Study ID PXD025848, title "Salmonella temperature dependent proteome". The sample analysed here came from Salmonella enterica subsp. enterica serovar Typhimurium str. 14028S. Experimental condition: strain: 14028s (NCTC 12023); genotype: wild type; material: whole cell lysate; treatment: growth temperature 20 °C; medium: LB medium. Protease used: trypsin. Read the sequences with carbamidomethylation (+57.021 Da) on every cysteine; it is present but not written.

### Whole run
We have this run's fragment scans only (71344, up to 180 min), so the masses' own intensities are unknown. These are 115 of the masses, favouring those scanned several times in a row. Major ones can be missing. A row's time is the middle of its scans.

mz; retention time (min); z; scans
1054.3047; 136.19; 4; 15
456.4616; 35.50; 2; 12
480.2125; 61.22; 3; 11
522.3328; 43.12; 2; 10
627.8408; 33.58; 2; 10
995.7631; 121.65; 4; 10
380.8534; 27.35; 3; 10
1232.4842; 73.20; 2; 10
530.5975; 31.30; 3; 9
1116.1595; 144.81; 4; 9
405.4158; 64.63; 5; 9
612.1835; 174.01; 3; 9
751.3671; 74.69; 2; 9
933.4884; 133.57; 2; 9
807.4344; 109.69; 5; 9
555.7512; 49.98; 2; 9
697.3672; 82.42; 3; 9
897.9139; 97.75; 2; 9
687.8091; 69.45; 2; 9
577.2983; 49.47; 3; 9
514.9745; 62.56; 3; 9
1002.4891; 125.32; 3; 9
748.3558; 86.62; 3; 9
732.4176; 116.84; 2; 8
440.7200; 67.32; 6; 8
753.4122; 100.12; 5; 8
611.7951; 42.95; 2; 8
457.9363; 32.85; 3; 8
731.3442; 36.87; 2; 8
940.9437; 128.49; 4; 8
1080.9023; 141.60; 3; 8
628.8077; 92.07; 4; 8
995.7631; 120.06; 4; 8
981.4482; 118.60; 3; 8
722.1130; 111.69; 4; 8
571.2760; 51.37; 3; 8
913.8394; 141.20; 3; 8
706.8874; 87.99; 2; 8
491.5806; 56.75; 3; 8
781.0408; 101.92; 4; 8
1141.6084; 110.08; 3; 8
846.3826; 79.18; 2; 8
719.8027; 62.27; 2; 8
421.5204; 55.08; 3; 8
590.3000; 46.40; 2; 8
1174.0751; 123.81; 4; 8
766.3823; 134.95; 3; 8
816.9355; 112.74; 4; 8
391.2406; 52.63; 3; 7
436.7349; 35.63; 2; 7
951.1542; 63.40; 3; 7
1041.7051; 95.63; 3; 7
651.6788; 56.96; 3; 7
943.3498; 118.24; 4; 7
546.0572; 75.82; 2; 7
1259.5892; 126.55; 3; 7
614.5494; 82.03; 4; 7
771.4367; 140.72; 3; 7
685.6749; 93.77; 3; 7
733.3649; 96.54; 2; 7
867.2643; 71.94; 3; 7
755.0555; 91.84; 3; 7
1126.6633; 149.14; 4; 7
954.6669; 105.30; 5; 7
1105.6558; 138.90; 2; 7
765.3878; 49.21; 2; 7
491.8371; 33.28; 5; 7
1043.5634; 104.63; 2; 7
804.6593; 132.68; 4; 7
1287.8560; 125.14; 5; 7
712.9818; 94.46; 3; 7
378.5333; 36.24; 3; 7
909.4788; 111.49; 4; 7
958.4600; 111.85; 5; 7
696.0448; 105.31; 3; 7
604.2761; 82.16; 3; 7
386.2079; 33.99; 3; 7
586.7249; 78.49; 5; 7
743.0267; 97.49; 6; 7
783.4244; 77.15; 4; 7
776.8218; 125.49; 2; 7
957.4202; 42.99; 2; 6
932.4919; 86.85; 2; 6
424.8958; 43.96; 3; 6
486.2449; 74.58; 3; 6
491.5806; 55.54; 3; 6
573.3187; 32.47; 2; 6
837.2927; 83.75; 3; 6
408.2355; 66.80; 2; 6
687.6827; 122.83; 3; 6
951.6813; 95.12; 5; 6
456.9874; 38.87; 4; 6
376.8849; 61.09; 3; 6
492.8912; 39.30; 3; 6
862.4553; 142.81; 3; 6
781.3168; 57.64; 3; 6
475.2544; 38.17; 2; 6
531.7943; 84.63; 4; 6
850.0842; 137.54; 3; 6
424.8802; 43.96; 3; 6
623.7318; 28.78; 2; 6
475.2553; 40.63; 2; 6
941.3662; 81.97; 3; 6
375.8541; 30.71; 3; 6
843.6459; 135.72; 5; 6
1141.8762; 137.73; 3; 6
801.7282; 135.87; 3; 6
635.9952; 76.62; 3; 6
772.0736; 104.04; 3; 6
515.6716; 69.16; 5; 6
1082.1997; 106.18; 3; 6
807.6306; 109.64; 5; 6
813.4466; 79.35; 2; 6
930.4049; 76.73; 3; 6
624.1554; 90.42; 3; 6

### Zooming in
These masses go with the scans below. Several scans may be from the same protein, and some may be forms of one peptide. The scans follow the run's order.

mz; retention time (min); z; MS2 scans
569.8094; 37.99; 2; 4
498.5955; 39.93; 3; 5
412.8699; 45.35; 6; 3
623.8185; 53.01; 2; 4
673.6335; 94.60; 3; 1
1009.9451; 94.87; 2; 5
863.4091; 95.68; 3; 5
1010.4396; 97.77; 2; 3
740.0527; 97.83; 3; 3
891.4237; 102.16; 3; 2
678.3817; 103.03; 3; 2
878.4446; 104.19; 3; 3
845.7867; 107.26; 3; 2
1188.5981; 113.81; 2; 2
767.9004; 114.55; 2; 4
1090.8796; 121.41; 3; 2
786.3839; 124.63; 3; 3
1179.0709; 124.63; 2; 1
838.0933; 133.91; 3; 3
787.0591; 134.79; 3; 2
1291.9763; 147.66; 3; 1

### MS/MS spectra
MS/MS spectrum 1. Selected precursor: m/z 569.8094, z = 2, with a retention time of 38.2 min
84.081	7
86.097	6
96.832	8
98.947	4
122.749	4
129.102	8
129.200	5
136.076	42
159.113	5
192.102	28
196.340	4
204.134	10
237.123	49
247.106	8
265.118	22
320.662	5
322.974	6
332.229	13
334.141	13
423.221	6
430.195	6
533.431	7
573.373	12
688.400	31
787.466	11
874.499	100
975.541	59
Peptide candidates:
1) YTSVDQLKGK (almost certain, 99%)
Source protein: Arginine transport system (artI, A0A0F6AZ63)
Marked peaks:
| m/z | ion |
|---|---|
| 84.081 | imm(K-NH3) |
| 86.097 | imm(L/I) |
| 129.102 | y1-H2O |
| 136.076 | imm(Y) |
| 204.134 | y2 |
| 237.123 | a2 |
| 247.106 | b2-H2O |
| 265.118 | b2 |
| 332.229 | y3 |
| 334.141 | b3-H2O |
| 430.195 | internal-SVDQ |
| 573.373 | y5 |
| 688.400 | y6 |
| 787.466 | y7 |
| 874.499 | y8 |
| 975.541 | y9 |

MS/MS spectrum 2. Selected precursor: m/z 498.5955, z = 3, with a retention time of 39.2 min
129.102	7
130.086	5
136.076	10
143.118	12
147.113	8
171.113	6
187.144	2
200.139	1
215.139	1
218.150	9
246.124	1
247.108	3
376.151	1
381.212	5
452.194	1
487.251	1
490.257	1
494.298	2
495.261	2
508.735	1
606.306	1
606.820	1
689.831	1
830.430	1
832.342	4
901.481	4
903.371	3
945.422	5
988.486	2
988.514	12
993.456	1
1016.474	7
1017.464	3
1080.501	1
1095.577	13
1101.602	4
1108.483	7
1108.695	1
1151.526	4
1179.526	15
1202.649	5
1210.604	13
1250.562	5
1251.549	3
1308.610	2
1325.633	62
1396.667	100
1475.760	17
Peptide candidates:
1) QYTLSAAQREQAK (almost certain, 98%)
Source protein: DUF2884 family protein (yggN, A0A0F6B6L1)
Marked peaks:
| m/z | ion |
|---|---|
| 129.102 | y1-H2O |
| 130.086 | y1-NH3 |
| 136.076 | imm(Y) |
| 147.113 | y1 |
| 200.139 | y2-H2O |
| 218.150 | y2 |
| 376.151 | b3-NH3 |
| 901.481 | y8 |
| 988.514 | y9 |
| 1101.602 | y10 |
| 1202.649 | y11 |
Probably co-isolated: VADDTQRSELYAK, charge 3, m/z 499.25; its peaks: b2 171.113, y3 381.212, y4 494.298, y9 1095.577, y10 1210.604, y11 1325.633, y12 1396.667

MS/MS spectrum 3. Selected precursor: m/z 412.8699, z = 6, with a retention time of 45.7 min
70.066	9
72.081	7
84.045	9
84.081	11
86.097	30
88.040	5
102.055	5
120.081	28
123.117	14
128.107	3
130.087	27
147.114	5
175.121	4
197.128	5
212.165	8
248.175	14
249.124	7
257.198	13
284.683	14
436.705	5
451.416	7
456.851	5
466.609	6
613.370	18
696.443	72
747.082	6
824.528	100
Peptide candidates: unidentified

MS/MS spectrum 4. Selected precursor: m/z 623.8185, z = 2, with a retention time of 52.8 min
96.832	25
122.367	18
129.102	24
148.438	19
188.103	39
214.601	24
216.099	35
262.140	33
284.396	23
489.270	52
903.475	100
Peptide candidates:
1) NTQDTVVNIDK (highly likely, 90%)
Source protein: dTDP-glucose 4,6-dehydratase (rfbB, P26391)
Marked peaks:
| m/z | ion |
|---|---|
| 129.102 | y1-H2O |
| 188.103 | a2 |
| 216.099 | b2 |
| 262.140 | y2 |
| 489.270 | y4 |
| 903.475 | y8 |

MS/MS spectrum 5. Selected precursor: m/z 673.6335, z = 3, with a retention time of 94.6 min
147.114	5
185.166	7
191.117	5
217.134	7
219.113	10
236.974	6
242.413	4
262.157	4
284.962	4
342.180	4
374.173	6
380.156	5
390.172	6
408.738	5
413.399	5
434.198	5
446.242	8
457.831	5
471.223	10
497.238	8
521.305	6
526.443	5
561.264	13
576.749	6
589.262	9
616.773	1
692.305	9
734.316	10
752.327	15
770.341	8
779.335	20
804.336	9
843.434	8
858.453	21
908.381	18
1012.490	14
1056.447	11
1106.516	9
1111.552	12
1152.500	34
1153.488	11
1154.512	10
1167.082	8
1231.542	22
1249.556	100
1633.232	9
Peptide candidates:
1) FATEASYPPFESMDANNK (almost certain, 99%)
Source protein: Arginine transport system (artI, A0A0F6AZ63)
Marked peaks:
| m/z | ion |
|---|---|
| 147.114 | y1 |
| 191.117 | a2 |
| 219.113 | b2 |
| 342.180 | internal-PPF |
| 374.173 | internal-PFE |
| 390.172 | y7^2+ |
| 446.242 | y4 |
| 471.223 | internal-PPFE |
| 561.264 | y5 |
| 576.749 | y10^2+ |
| 589.262 | b6-H2O |
| 616.773 | y11-NH3^2+ |
| 692.305 | y6 |
| 752.327 | b7-H2O |
| 770.341 | b7 |
| 779.335 | y7 |
| 908.381 | y8 |
| 1152.500 | y10 |
| 1231.542 | y11-H2O |
| 1249.556 | y11 |

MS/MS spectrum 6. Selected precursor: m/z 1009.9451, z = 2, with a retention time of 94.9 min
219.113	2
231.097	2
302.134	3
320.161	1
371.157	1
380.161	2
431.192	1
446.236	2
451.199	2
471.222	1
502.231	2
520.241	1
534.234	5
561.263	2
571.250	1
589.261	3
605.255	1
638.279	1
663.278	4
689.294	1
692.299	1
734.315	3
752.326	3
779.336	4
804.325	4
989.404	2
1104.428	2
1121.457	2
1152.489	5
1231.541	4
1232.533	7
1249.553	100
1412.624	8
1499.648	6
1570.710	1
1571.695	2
The same neutral mass as scan 5, at another charge and at about the same time. The peaks in common include that scan's b2, y4, y5, y6, y7, y10 and y11.
Peptide candidates:
1) FATEASYPPFESMDANNK (almost certain, 99%)
Source protein: Arginine transport system (artI, A0A0F6AZ63)
Marked peaks:
| m/z | ion |
|---|---|
| 219.113 | b2 |
| 231.097 | internal-TE |
| 302.134 | internal-ATE |
| 320.161 | b3 |
| 431.192 | b4-H2O |
| 446.236 | y4 |
| 471.222 | internal-PPFE |
| 502.231 | b5-H2O |
| 520.241 | b5 |
| 561.263 | y5 |
| 589.261 | b6-H2O |
| 689.294 | internal-PPFESM |
| 692.299 | y6 |
| 752.326 | b7-H2O |
| 779.336 | y7 |
| 1152.489 | y10 |
| 1231.541 | y11-H2O |
| 1232.533 | y11-NH3 |
| 1249.553 | y11 |
| 1412.624 | y12 |
| 1499.648 | y13 |

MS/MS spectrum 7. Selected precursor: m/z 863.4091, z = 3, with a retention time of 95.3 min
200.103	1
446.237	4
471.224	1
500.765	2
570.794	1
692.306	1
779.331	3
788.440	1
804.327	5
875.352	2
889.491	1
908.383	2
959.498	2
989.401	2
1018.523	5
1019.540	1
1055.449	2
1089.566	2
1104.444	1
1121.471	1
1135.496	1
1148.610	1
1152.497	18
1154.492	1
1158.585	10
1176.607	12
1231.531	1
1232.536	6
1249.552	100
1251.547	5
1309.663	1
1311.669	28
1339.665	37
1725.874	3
Relative to scan 5, this peptide measures about 569.33 Da heavier. Recurring here: scan 5's y4, y6, y7, y8, y10 and y11. Moved by the same mass: scan 5's b2 to 788.440 (b7 here), b7 to 1339.665 (b12 here).
Peptide candidates:
1) AQTIRFATEASYPPFESMDANNK (almost certain, 99%)
Source protein: Arginine transport system (artI, A0A0F6AZ63)
Marked peaks:
| m/z | ion |
|---|---|
| 200.103 | b2 |
| 446.237 | y4 |
| 471.224 | internal-PPFE |
| 500.765 | b9-H2O^2+ |
| 692.306 | y6 |
| 779.331 | y7 |
| 788.440 | b7 |
| 889.491 | b8 |
| 908.383 | y8 |
| 1018.523 | b9 |
| 1055.449 | y9 |
| 1089.566 | b10 |
| 1148.610 | a11 |
| 1152.497 | y10 |
| 1158.585 | b11-H2O |
| 1176.607 | b11 |
| 1231.531 | y11-H2O |
| 1232.536 | y11-NH3 |
| 1249.552 | y11 |
| 1311.669 | a12 |
| 1339.665 | b12 |

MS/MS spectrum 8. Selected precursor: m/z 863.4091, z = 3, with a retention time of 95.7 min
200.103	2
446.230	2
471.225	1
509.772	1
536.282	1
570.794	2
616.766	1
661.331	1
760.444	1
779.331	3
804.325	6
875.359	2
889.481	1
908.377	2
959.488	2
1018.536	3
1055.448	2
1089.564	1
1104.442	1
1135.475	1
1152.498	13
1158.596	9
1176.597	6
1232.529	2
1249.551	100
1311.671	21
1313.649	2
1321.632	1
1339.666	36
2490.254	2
The same precursor as scan 7 and at about the same time. The peaks in common include scan 7's b11, b12, y4, y7, y8, y9, y10 and y11.
Peptide candidates:
1) AQTIRFATEASYPPFESMDANNK (almost certain, 99%)
Source protein: Arginine transport system (artI, A0A0F6AZ63)
Marked peaks:
| m/z | ion |
|---|---|
| 200.103 | b2 |
| 446.230 | y4 |
| 471.225 | internal-PPFE |
| 509.772 | b9^2+ |
| 536.282 | b10-H2O^2+ |
| 616.766 | y11-NH3^2+ |
| 661.331 | b12-H2O^2+ |
| 779.331 | y7 |
| 889.481 | b8 |
| 908.377 | y8 |
| 1018.536 | b9 |
| 1055.448 | y9 |
| 1089.564 | b10 |
| 1135.475 | y10-NH3 |
| 1152.498 | y10 |
| 1158.596 | b11-H2O |
| 1176.597 | b11 |
| 1232.529 | y11-NH3 |
| 1249.551 | y11 |
| 1311.671 | a12 |
| 1321.632 | b12-H2O |
| 1339.666 | b12 |

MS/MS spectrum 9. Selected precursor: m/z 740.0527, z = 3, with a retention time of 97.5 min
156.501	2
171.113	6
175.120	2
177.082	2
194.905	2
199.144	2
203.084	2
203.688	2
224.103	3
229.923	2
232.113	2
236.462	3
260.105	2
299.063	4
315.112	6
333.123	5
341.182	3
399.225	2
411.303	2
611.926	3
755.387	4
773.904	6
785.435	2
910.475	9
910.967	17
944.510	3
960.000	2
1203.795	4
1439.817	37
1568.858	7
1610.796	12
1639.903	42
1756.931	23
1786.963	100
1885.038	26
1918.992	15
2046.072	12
Peptide candidates:
1) ATCVFAEPQFRPAVVEAVAR (highly likely, 90%)
Source protein: High-affinity zinc uptake system protein ZnuA (znuA, A0A0F6B2L9)
Marked peaks:
| m/z | ion |
|---|---|
| 171.113 | internal-AV |
| 175.120 | y1 |
| 199.144 | internal-VV |
| 232.113 | internal-CV-CO |
| 260.105 | internal-CV |
| 315.112 | b3-H2O |
| 333.123 | b3 |
| 399.225 | y8-NH3^2+ |
| 1439.817 | y13 |
| 1568.858 | y14 |
| 1639.903 | y15 |
| 1786.963 | y16 |
| 2046.072 | y18 |

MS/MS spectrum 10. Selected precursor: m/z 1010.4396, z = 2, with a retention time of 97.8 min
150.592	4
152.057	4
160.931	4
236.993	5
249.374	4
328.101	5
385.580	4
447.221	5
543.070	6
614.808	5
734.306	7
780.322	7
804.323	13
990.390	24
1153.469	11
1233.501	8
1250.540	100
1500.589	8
Peptide candidates:
1) FATEASYPPFESMDANN[+0.9840]K (less likely, 35%)
2) FATEASYPPFESMDAN[+0.9840]NK (less likely, 20%)
3) something else (about even, 45%)
The peaks do not settle the modification site.
Source protein: Arginine transport system (artI, A0A0F6AZ63), if the peptide is right
Marked peaks, taking the likeliest candidate:
| m/z | ion |
|---|---|
| 447.221 | y4 |
| 780.322 | y7 |
| 1153.469 | y10 |
| 1233.501 | y11-NH3 |
| 1250.540 | y11 |

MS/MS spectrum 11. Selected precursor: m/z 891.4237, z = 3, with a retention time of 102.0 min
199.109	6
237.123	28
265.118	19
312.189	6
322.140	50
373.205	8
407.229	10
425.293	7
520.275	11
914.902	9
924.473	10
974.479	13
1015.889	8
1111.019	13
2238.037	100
Peptide candidates:
1) TYGLPTIVTNCSNNYGPYHFPEK (highly likely, 90%)
Source protein: dTDP-glucose 4,6-dehydratase (rfbB, P26391)
Marked peaks:
| m/z | ion |
|---|---|
| 199.109 | internal-PT |
| 237.123 | a2 |
| 265.118 | b2 |
| 312.189 | internal-LPT |
| 322.140 | b3 |
| 373.205 | y3 |
| 520.275 | y4 |
| 974.479 | y8 |
| 1111.019 | y19-NH3^2+ |
| 2238.037 | y19 |

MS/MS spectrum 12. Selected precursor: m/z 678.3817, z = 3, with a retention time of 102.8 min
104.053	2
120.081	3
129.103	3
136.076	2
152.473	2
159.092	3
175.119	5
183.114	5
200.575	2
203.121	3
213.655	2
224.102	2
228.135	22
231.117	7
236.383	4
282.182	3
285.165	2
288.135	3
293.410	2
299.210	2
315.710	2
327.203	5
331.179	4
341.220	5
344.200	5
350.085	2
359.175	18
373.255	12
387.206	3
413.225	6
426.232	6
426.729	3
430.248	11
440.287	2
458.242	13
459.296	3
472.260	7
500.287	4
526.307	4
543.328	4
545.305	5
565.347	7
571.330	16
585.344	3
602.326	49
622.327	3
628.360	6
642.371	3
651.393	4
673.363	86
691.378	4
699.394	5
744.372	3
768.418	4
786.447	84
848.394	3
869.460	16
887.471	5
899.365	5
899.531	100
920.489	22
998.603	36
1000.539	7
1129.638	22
Peptide candidates:
1) RQPFVASTLLGATTMAQLK (highly likely, 90%)
Source protein: Protein tas (tas, A0A0F6B694)
Marked peaks:
| m/z | ion |
|---|---|
| 104.053 | imm(M) |
| 120.081 | imm(F) |
| 129.103 | y1-H2O |
| 285.165 | b2 |
| 459.296 | y4 |
| 628.360 | b5 |
| 673.363 | y6-H2O |
| 691.378 | y6 |
| 699.394 | b6 |
| 768.418 | b7-H2O |
| 869.460 | b8-H2O |
| 887.471 | b8 |
| 920.489 | y9 |
| 1000.539 | b9 |
| 1129.638 | y11-NH3 |
Probably co-isolated: AGVMVLIAGGDVVR, charge 2, m/z 678.89; its peaks: y1 175.119, b3 228.135, b4 359.175, y3 373.255, b5 458.242, y5 545.305, b6 571.330, y6 602.326, y8 786.447, y9 899.531, y10 998.603

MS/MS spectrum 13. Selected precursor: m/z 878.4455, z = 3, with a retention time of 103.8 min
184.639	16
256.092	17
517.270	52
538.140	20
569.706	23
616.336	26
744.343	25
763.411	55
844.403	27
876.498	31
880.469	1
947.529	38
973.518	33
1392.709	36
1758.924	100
Peptide candidates:
1) EKQVLFTTPYYDNSALFVGQQGK (about even, 60%)
2) something else (about even, 40%)
Source protein: Arginine transport system (artI, A0A0F6AZ63), if the peptide is right
Marked peaks:
| m/z | ion |
|---|---|
| 517.270 | y5 |
| 616.336 | y6 |
| 763.411 | y7 |
| 876.498 | y8 |
| 947.529 | b8 |

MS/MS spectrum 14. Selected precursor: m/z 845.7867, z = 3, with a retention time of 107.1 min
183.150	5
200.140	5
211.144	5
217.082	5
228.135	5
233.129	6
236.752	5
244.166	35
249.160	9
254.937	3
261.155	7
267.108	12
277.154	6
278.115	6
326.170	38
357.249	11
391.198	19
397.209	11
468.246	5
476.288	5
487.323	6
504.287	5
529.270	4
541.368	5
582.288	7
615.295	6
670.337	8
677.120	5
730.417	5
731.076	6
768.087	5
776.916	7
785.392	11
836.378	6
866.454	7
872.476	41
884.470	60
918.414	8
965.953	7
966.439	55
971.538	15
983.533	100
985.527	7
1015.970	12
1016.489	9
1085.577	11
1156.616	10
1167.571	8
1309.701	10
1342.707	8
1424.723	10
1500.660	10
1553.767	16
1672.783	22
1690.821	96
Peptide candidates:
1) FTQHTGLVVPLDAANVDTDAIIPK (almost certain, 99%)
Source protein: 3-isopropylmalate dehydratase small subunit 1 (leuD1, P04787) (or a close relative)
Marked peaks:
| m/z | ion |
|---|---|
| 183.150 | internal-PL-CO |
| 211.144 | internal-PL |
| 217.082 | internal-DT |
| 244.166 | y2 |
| 326.170 | internal-PLD |
| 357.249 | y3 |
| 397.209 | internal-PLDA |
| 468.246 | internal-PLDAA |
| 541.368 | y5 |
| 582.288 | internal-PLDAAN |
| 615.295 | b5 |
| 776.916 | y15^2+ |
| 785.392 | b7 |
| 866.454 | b8-H2O |
| 872.476 | y8 |
| 884.470 | b8 |
| 971.538 | y9 |
| 983.533 | b9 |
| 1085.577 | y10 |
| 1156.616 | y11 |
| 1342.707 | y13 |

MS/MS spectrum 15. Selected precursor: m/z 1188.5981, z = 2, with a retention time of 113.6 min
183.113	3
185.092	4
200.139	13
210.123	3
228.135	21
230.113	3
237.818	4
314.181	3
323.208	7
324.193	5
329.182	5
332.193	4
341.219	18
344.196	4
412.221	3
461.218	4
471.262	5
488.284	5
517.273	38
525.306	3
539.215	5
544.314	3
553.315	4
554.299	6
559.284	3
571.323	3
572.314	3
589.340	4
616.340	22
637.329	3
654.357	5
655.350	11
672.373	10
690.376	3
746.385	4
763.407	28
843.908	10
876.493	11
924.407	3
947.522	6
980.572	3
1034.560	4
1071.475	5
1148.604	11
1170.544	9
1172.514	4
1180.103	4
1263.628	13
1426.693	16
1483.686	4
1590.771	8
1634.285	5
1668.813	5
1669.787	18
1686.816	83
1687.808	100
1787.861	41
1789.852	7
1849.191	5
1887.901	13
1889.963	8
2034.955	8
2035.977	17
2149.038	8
Peptide candidates:
1) QVLFTTPYYDNSALFVGQQGK (almost certain, 99%)
Source protein: Arginine transport system (artI, A0A0F6AZ63)
Marked peaks:
| m/z | ion |
|---|---|
| 200.139 | a2 |
| 210.123 | b2-H2O |
| 228.135 | b2 |
| 314.181 | y3-H2O |
| 323.208 | b3-H2O |
| 324.193 | b3-NH3 |
| 332.193 | y3 |
| 341.219 | b3 |
| 471.262 | b4-NH3 |
| 488.284 | b4 |
| 517.273 | y5 |
| 539.215 | internal-PYYD |
| 571.323 | b5-H2O |
| 572.314 | b5-NH3 |
| 589.340 | b5 |
| 616.340 | y6 |
| 672.373 | b6-H2O |
| 690.376 | b6 |
| 746.385 | y7-NH3 |
| 763.407 | y7 |
| 843.908 | y15^2+ |
| 876.493 | y8 |
| 947.522 | y9 |
| 1034.560 | y10 |
| 1148.604 | y11 |
| 1263.628 | y12 |
| 1426.693 | y13 |
| 1483.686 | b13-NH3 |
| 1668.813 | y15-H2O |
| 1669.787 | y15-NH3 |
| 1686.816 | y15 |
| 1687.808 | y15 iso1 |
| 1787.861 | y16 |
| 2035.977 | y18 |
| 2149.038 | y19 |

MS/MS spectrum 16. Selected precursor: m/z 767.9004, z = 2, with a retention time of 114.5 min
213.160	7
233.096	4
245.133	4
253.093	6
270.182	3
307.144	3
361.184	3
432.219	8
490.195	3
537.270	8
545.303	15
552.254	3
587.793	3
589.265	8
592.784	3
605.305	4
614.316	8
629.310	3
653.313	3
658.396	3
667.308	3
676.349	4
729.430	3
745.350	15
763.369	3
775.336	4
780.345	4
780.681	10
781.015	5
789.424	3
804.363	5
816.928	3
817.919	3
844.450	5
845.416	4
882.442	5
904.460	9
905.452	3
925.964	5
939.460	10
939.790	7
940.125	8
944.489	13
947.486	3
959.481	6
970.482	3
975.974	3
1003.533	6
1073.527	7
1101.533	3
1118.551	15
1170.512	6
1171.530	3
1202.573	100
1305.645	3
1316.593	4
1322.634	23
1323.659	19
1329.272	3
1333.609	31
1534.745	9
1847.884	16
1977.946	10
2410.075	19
Peptide candidates:
1) IVGFDVDLANALCK (almost certain, 99%)
Source protein: Arginine transport system (artI, A0A0F6AZ63)
Marked peaks:
| m/z | ion |
|---|---|
| 213.160 | b2 |
| 270.182 | b3 |
| 307.144 | y2 |
| 605.305 | y5 |
| 653.313 | y12-NH3^2+ |
| 676.349 | y6 |
| 789.424 | y7 |
| 904.460 | y8 |
| 1003.533 | y9 |
| 1101.533 | y10-NH3 |
| 1118.551 | y10 |
| 1322.634 | y12 |

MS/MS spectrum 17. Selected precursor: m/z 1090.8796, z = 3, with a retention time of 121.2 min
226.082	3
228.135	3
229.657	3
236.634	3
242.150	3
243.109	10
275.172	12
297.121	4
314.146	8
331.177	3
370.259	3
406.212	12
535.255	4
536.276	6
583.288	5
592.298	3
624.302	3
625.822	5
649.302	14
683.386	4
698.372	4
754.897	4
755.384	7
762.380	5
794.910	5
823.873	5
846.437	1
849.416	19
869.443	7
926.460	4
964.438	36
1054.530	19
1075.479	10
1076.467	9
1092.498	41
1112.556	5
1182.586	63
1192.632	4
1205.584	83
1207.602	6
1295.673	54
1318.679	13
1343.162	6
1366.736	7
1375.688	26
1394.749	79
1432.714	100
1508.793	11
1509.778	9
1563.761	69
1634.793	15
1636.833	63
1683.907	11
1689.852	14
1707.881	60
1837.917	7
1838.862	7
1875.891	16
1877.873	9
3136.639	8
Peptide candidates:
1) AIDQVRADGQQLVNQAMGGILQDSINEMGAK (almost certain, 99%)
Source protein: DUF2884 family protein (yggN, A0A0F6B6L1)
Marked peaks:
| m/z | ion |
|---|---|
| 228.135 | internal-QV |
| 242.150 | internal-QL |
| 243.109 | internal-NQ |
| 275.172 | y3 |
| 314.146 | internal-GQQ |
| 406.212 | y4 |
| 535.255 | y5 |
| 583.288 | b11-NH3^2+ |
| 649.302 | y6 |
| 683.386 | b6 |
| 754.897 | b14^2+ |
| 762.380 | y7 |
| 849.416 | y8 |
| 869.443 | b8 |
| 926.460 | b9 |
| 964.438 | y9 |
| 1054.530 | b10 |
| 1075.479 | y10-NH3 |
| 1092.498 | y10 |
| 1182.586 | b11 |
| 1205.584 | y11 |
| 1295.673 | b12 |
| 1318.679 | y12 |
| 1375.688 | y13 |
| 1394.749 | b13 |
| 1432.714 | y14 |
| 1508.793 | b14 |
| 1563.761 | y15 |
| 1634.793 | y16 |
| 1636.833 | b15 |
| 1689.852 | b16-H2O |
| 1707.881 | b16 |

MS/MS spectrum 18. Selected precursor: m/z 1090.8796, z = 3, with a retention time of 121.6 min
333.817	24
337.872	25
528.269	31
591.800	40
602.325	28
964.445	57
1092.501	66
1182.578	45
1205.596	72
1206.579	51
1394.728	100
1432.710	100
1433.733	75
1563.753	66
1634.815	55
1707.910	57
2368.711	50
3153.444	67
The same precursor as scan 17 and at about the same time. Shared peaks include scan 17's b13, b16, y9, y10, y11, y14, y15 and y16.
Peptide candidates:
1) AIDQVRADGQQLVNQAMGGILQDSINEMGAK (highly likely, 90%)
Source protein: DUF2884 family protein (yggN, A0A0F6B6L1)
Marked peaks:
| m/z | ion |
|---|---|
| 591.800 | b11^2+ |
| 964.445 | y9 |
| 1092.501 | y10 |
| 1182.578 | b11 |
| 1205.596 | y11 |
| 1394.728 | b13 |
| 1432.710 | y14 |
| 1563.753 | y15 |
| 1634.815 | y16 |
| 1707.910 | b16 |

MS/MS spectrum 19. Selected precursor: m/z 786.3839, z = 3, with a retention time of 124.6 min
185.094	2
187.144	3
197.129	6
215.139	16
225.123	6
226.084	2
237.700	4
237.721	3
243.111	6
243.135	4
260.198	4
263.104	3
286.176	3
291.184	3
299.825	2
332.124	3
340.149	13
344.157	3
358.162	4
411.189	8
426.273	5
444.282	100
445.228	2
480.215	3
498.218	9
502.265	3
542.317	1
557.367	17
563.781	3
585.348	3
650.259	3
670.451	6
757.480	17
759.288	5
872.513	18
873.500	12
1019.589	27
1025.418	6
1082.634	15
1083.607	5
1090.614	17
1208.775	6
Peptide candidates:
1) EIDASCTFTNQAFDSLIPSLK (almost certain, 99%)
Source protein: Arginine transport system (artI, A0A0F6AZ63)
Marked peaks:
| m/z | ion |
|---|---|
| 185.094 | internal-PS |
| 215.139 | a2 |
| 225.123 | b2-H2O |
| 243.111 | internal-NQ |
| 243.135 | b2 |
| 260.198 | y2 |
| 263.104 | internal-FD |
| 340.149 | b3-H2O |
| 344.157 | internal-TNQ |
| 358.162 | b3 |
| 411.189 | b4-H2O |
| 426.273 | y4-H2O |
| 444.282 | y4 |
| 498.218 | b5-H2O |
| 557.367 | y5 |
| 670.451 | y6 |
| 757.480 | y7 |
| 759.288 | b7-H2O |
| 872.513 | y8 |
| 1019.589 | y9 |
| 1025.418 | b9 |
| 1090.614 | y10 |

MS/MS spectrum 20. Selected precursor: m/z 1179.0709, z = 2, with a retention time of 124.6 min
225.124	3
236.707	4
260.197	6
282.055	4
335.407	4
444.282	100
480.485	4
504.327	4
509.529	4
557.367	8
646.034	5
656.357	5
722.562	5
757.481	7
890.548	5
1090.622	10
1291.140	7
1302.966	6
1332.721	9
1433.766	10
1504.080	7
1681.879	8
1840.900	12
The same neutral mass as scan 19, at another charge and at about the same time. The peaks in common include that scan's y2, y4, y5, y7 and y10.
Peptide candidates:
1) EIDASCTFTNQAFDSLIPSLK (highly likely, 90%)
Source protein: Arginine transport system (artI, A0A0F6AZ63)
Marked peaks:
| m/z | ion |
|---|---|
| 225.124 | b2-H2O |
| 260.197 | y2 |
| 444.282 | y4 |
| 557.367 | y5 |
| 757.481 | y7 |
| 1090.622 | y10 |
| 1332.721 | y12 |
| 1433.766 | y13 |
| 1681.879 | y15 |

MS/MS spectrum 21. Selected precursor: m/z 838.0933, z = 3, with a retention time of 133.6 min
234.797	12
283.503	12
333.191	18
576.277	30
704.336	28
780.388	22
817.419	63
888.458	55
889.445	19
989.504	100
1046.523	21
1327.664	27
Peptide candidates:
1) GGGNPLQGVMGSLGGLQTAIQNEWK (highly likely, 90%)
Source protein: DUF2884 family protein (yggN, A0A0F6B6L1)
Marked peaks:
| m/z | ion |
|---|---|
| 333.191 | y2 |
| 576.277 | y4 |
| 704.336 | y5 |
| 817.419 | y6 |
| 888.458 | y7 |
| 989.504 | y8 |
| 1327.664 | y12-NH3 |

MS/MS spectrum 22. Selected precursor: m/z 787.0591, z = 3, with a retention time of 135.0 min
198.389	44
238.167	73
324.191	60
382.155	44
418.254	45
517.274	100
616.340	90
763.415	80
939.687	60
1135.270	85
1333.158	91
Compared with scan 15, this peptide measures about 17.03 Da lighter. Recurring here: that scan's y5, y6 and y7. Shifted by that mass: scan 15's b3 to 324.191.
Peptide candidates:
1) [-17.0265]-QVLFTTPYYDNSALFVGQQGK (about even, 60%)
2) something else (about even, 40%)
Source protein: Arginine transport system (artI, A0A0F6AZ63), if the peptide is right
Marked peaks:
| m/z | ion |
|---|---|
| 324.191 | b3 |
| 517.274 | y5 |
| 616.340 | y6 |
| 763.415 | y7 |

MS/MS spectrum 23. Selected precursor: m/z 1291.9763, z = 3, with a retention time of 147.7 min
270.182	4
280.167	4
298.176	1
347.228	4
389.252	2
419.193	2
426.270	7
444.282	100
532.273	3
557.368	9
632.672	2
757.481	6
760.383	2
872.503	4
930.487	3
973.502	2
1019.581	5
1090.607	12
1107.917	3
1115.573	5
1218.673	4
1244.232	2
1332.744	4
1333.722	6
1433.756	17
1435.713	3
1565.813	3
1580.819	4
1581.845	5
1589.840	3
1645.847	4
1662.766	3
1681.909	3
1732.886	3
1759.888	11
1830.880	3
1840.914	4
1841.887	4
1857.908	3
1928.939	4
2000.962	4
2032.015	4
Peptide candidates:
1) IVGFDVDLANALCKEIDASCTFTNQAFDSLIPSLK isolated at M+1 (almost certain, 99%)
Source protein: Arginine transport system (artI, A0A0F6AZ63)
Marked peaks:
| m/z | ion |
|---|---|
| 270.182 | b3 |
| 280.167 | internal-IPS-H2O |
| 298.176 | internal-IPS |
| 347.228 | y3 |
| 419.193 | internal-VGFD |
| 426.270 | y4-H2O |
| 444.282 | y4 |
| 532.273 | b5 |
| 557.368 | y5 |
| 757.481 | y7 |
| 872.503 | y8 |
| 930.487 | b9 |
| 1019.581 | y9 |
| 1090.607 | y10 |
| 1115.573 | b11 |
| 1218.673 | y11 |
| 1433.756 | y13 |
| 1580.819 | y14 |
| 1645.847 | b15 |
| 1681.909 | y15 |
| 1830.880 | y33^2+ |
| 1841.887 | y16 |
| 1928.939 | y17 |
| 2032.015 | b19 |

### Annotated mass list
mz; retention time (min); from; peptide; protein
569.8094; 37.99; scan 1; YTSVDQLKGK; artI
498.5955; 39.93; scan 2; QYTLSAAQREQAK; yggN
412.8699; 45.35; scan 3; no label; -
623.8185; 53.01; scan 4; NTQDTVVNIDK; rfbB
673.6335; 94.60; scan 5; FATEASYPPFESMDANNK; artI
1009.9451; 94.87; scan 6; FATEASYPPFESMDANNK; artI
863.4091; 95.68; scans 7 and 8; AQTIRFATEASYPPFESMDANNK; artI
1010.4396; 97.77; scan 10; FATEASYPPFESMDANN[+0.9840]K (only a guess); artI, if the peptide is right
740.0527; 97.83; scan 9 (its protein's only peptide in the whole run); ATCVFAEPQFRPAVVEAVAR; znuA (rests on one peptide)
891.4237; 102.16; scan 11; TYGLPTIVTNCSNNYGPYHFPEK; rfbB
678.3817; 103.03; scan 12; RQPFVASTLLGATTMAQLK; tas
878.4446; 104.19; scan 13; EKQVLFTTPYYDNSALFVGQQGK (uncertain); artI, if the peptide is right
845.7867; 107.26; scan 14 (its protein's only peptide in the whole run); FTQHTGLVVPLDAANVDTDAIIPK; leuD1 (or a close relative) (rests on one peptide)
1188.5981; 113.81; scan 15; QVLFTTPYYDNSALFVGQQGK; artI
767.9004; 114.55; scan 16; IVGFDVDLANALCK; artI
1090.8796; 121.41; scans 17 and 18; AIDQVRADGQQLVNQAMGGILQDSINEMGAK; yggN
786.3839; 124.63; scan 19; EIDASCTFTNQAFDSLIPSLK; artI
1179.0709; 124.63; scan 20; EIDASCTFTNQAFDSLIPSLK; artI
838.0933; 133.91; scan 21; GGGNPLQGVMGSLGGLQTAIQNEWK; yggN
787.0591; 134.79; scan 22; [-17.0265]-QVLFTTPYYDNSALFVGQQGK (uncertain); artI, if the peptide is right
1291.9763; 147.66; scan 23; IVGFDVDLANALCKEIDASCTFTNQAFDSLIPSLK isolated at M+1; artI

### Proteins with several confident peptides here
- Scans 1, 5, 6, 7, 8, 15, 16, 19, 20 and 23: 7 peptides of Arginine transport system (artI, A0A0F6AZ63). These scans cover residues 20-77 and 97-127 of its 243 residues. Scans 10, 13 and 22 may belong here too.
- Scans 2, 17, 18 and 21: 3 peptides of DUF2884 family protein (yggN, A0A0F6B6L1). These scans cover residues 62-74, 148-178 and 183-207 of its 239 residues.
- Scans 4 and 11: 2 peptides of dTDP-glucose 4,6-dehydratase (rfbB, P26391). These scans cover residues 23-33 and 184-206 of its 361 residues.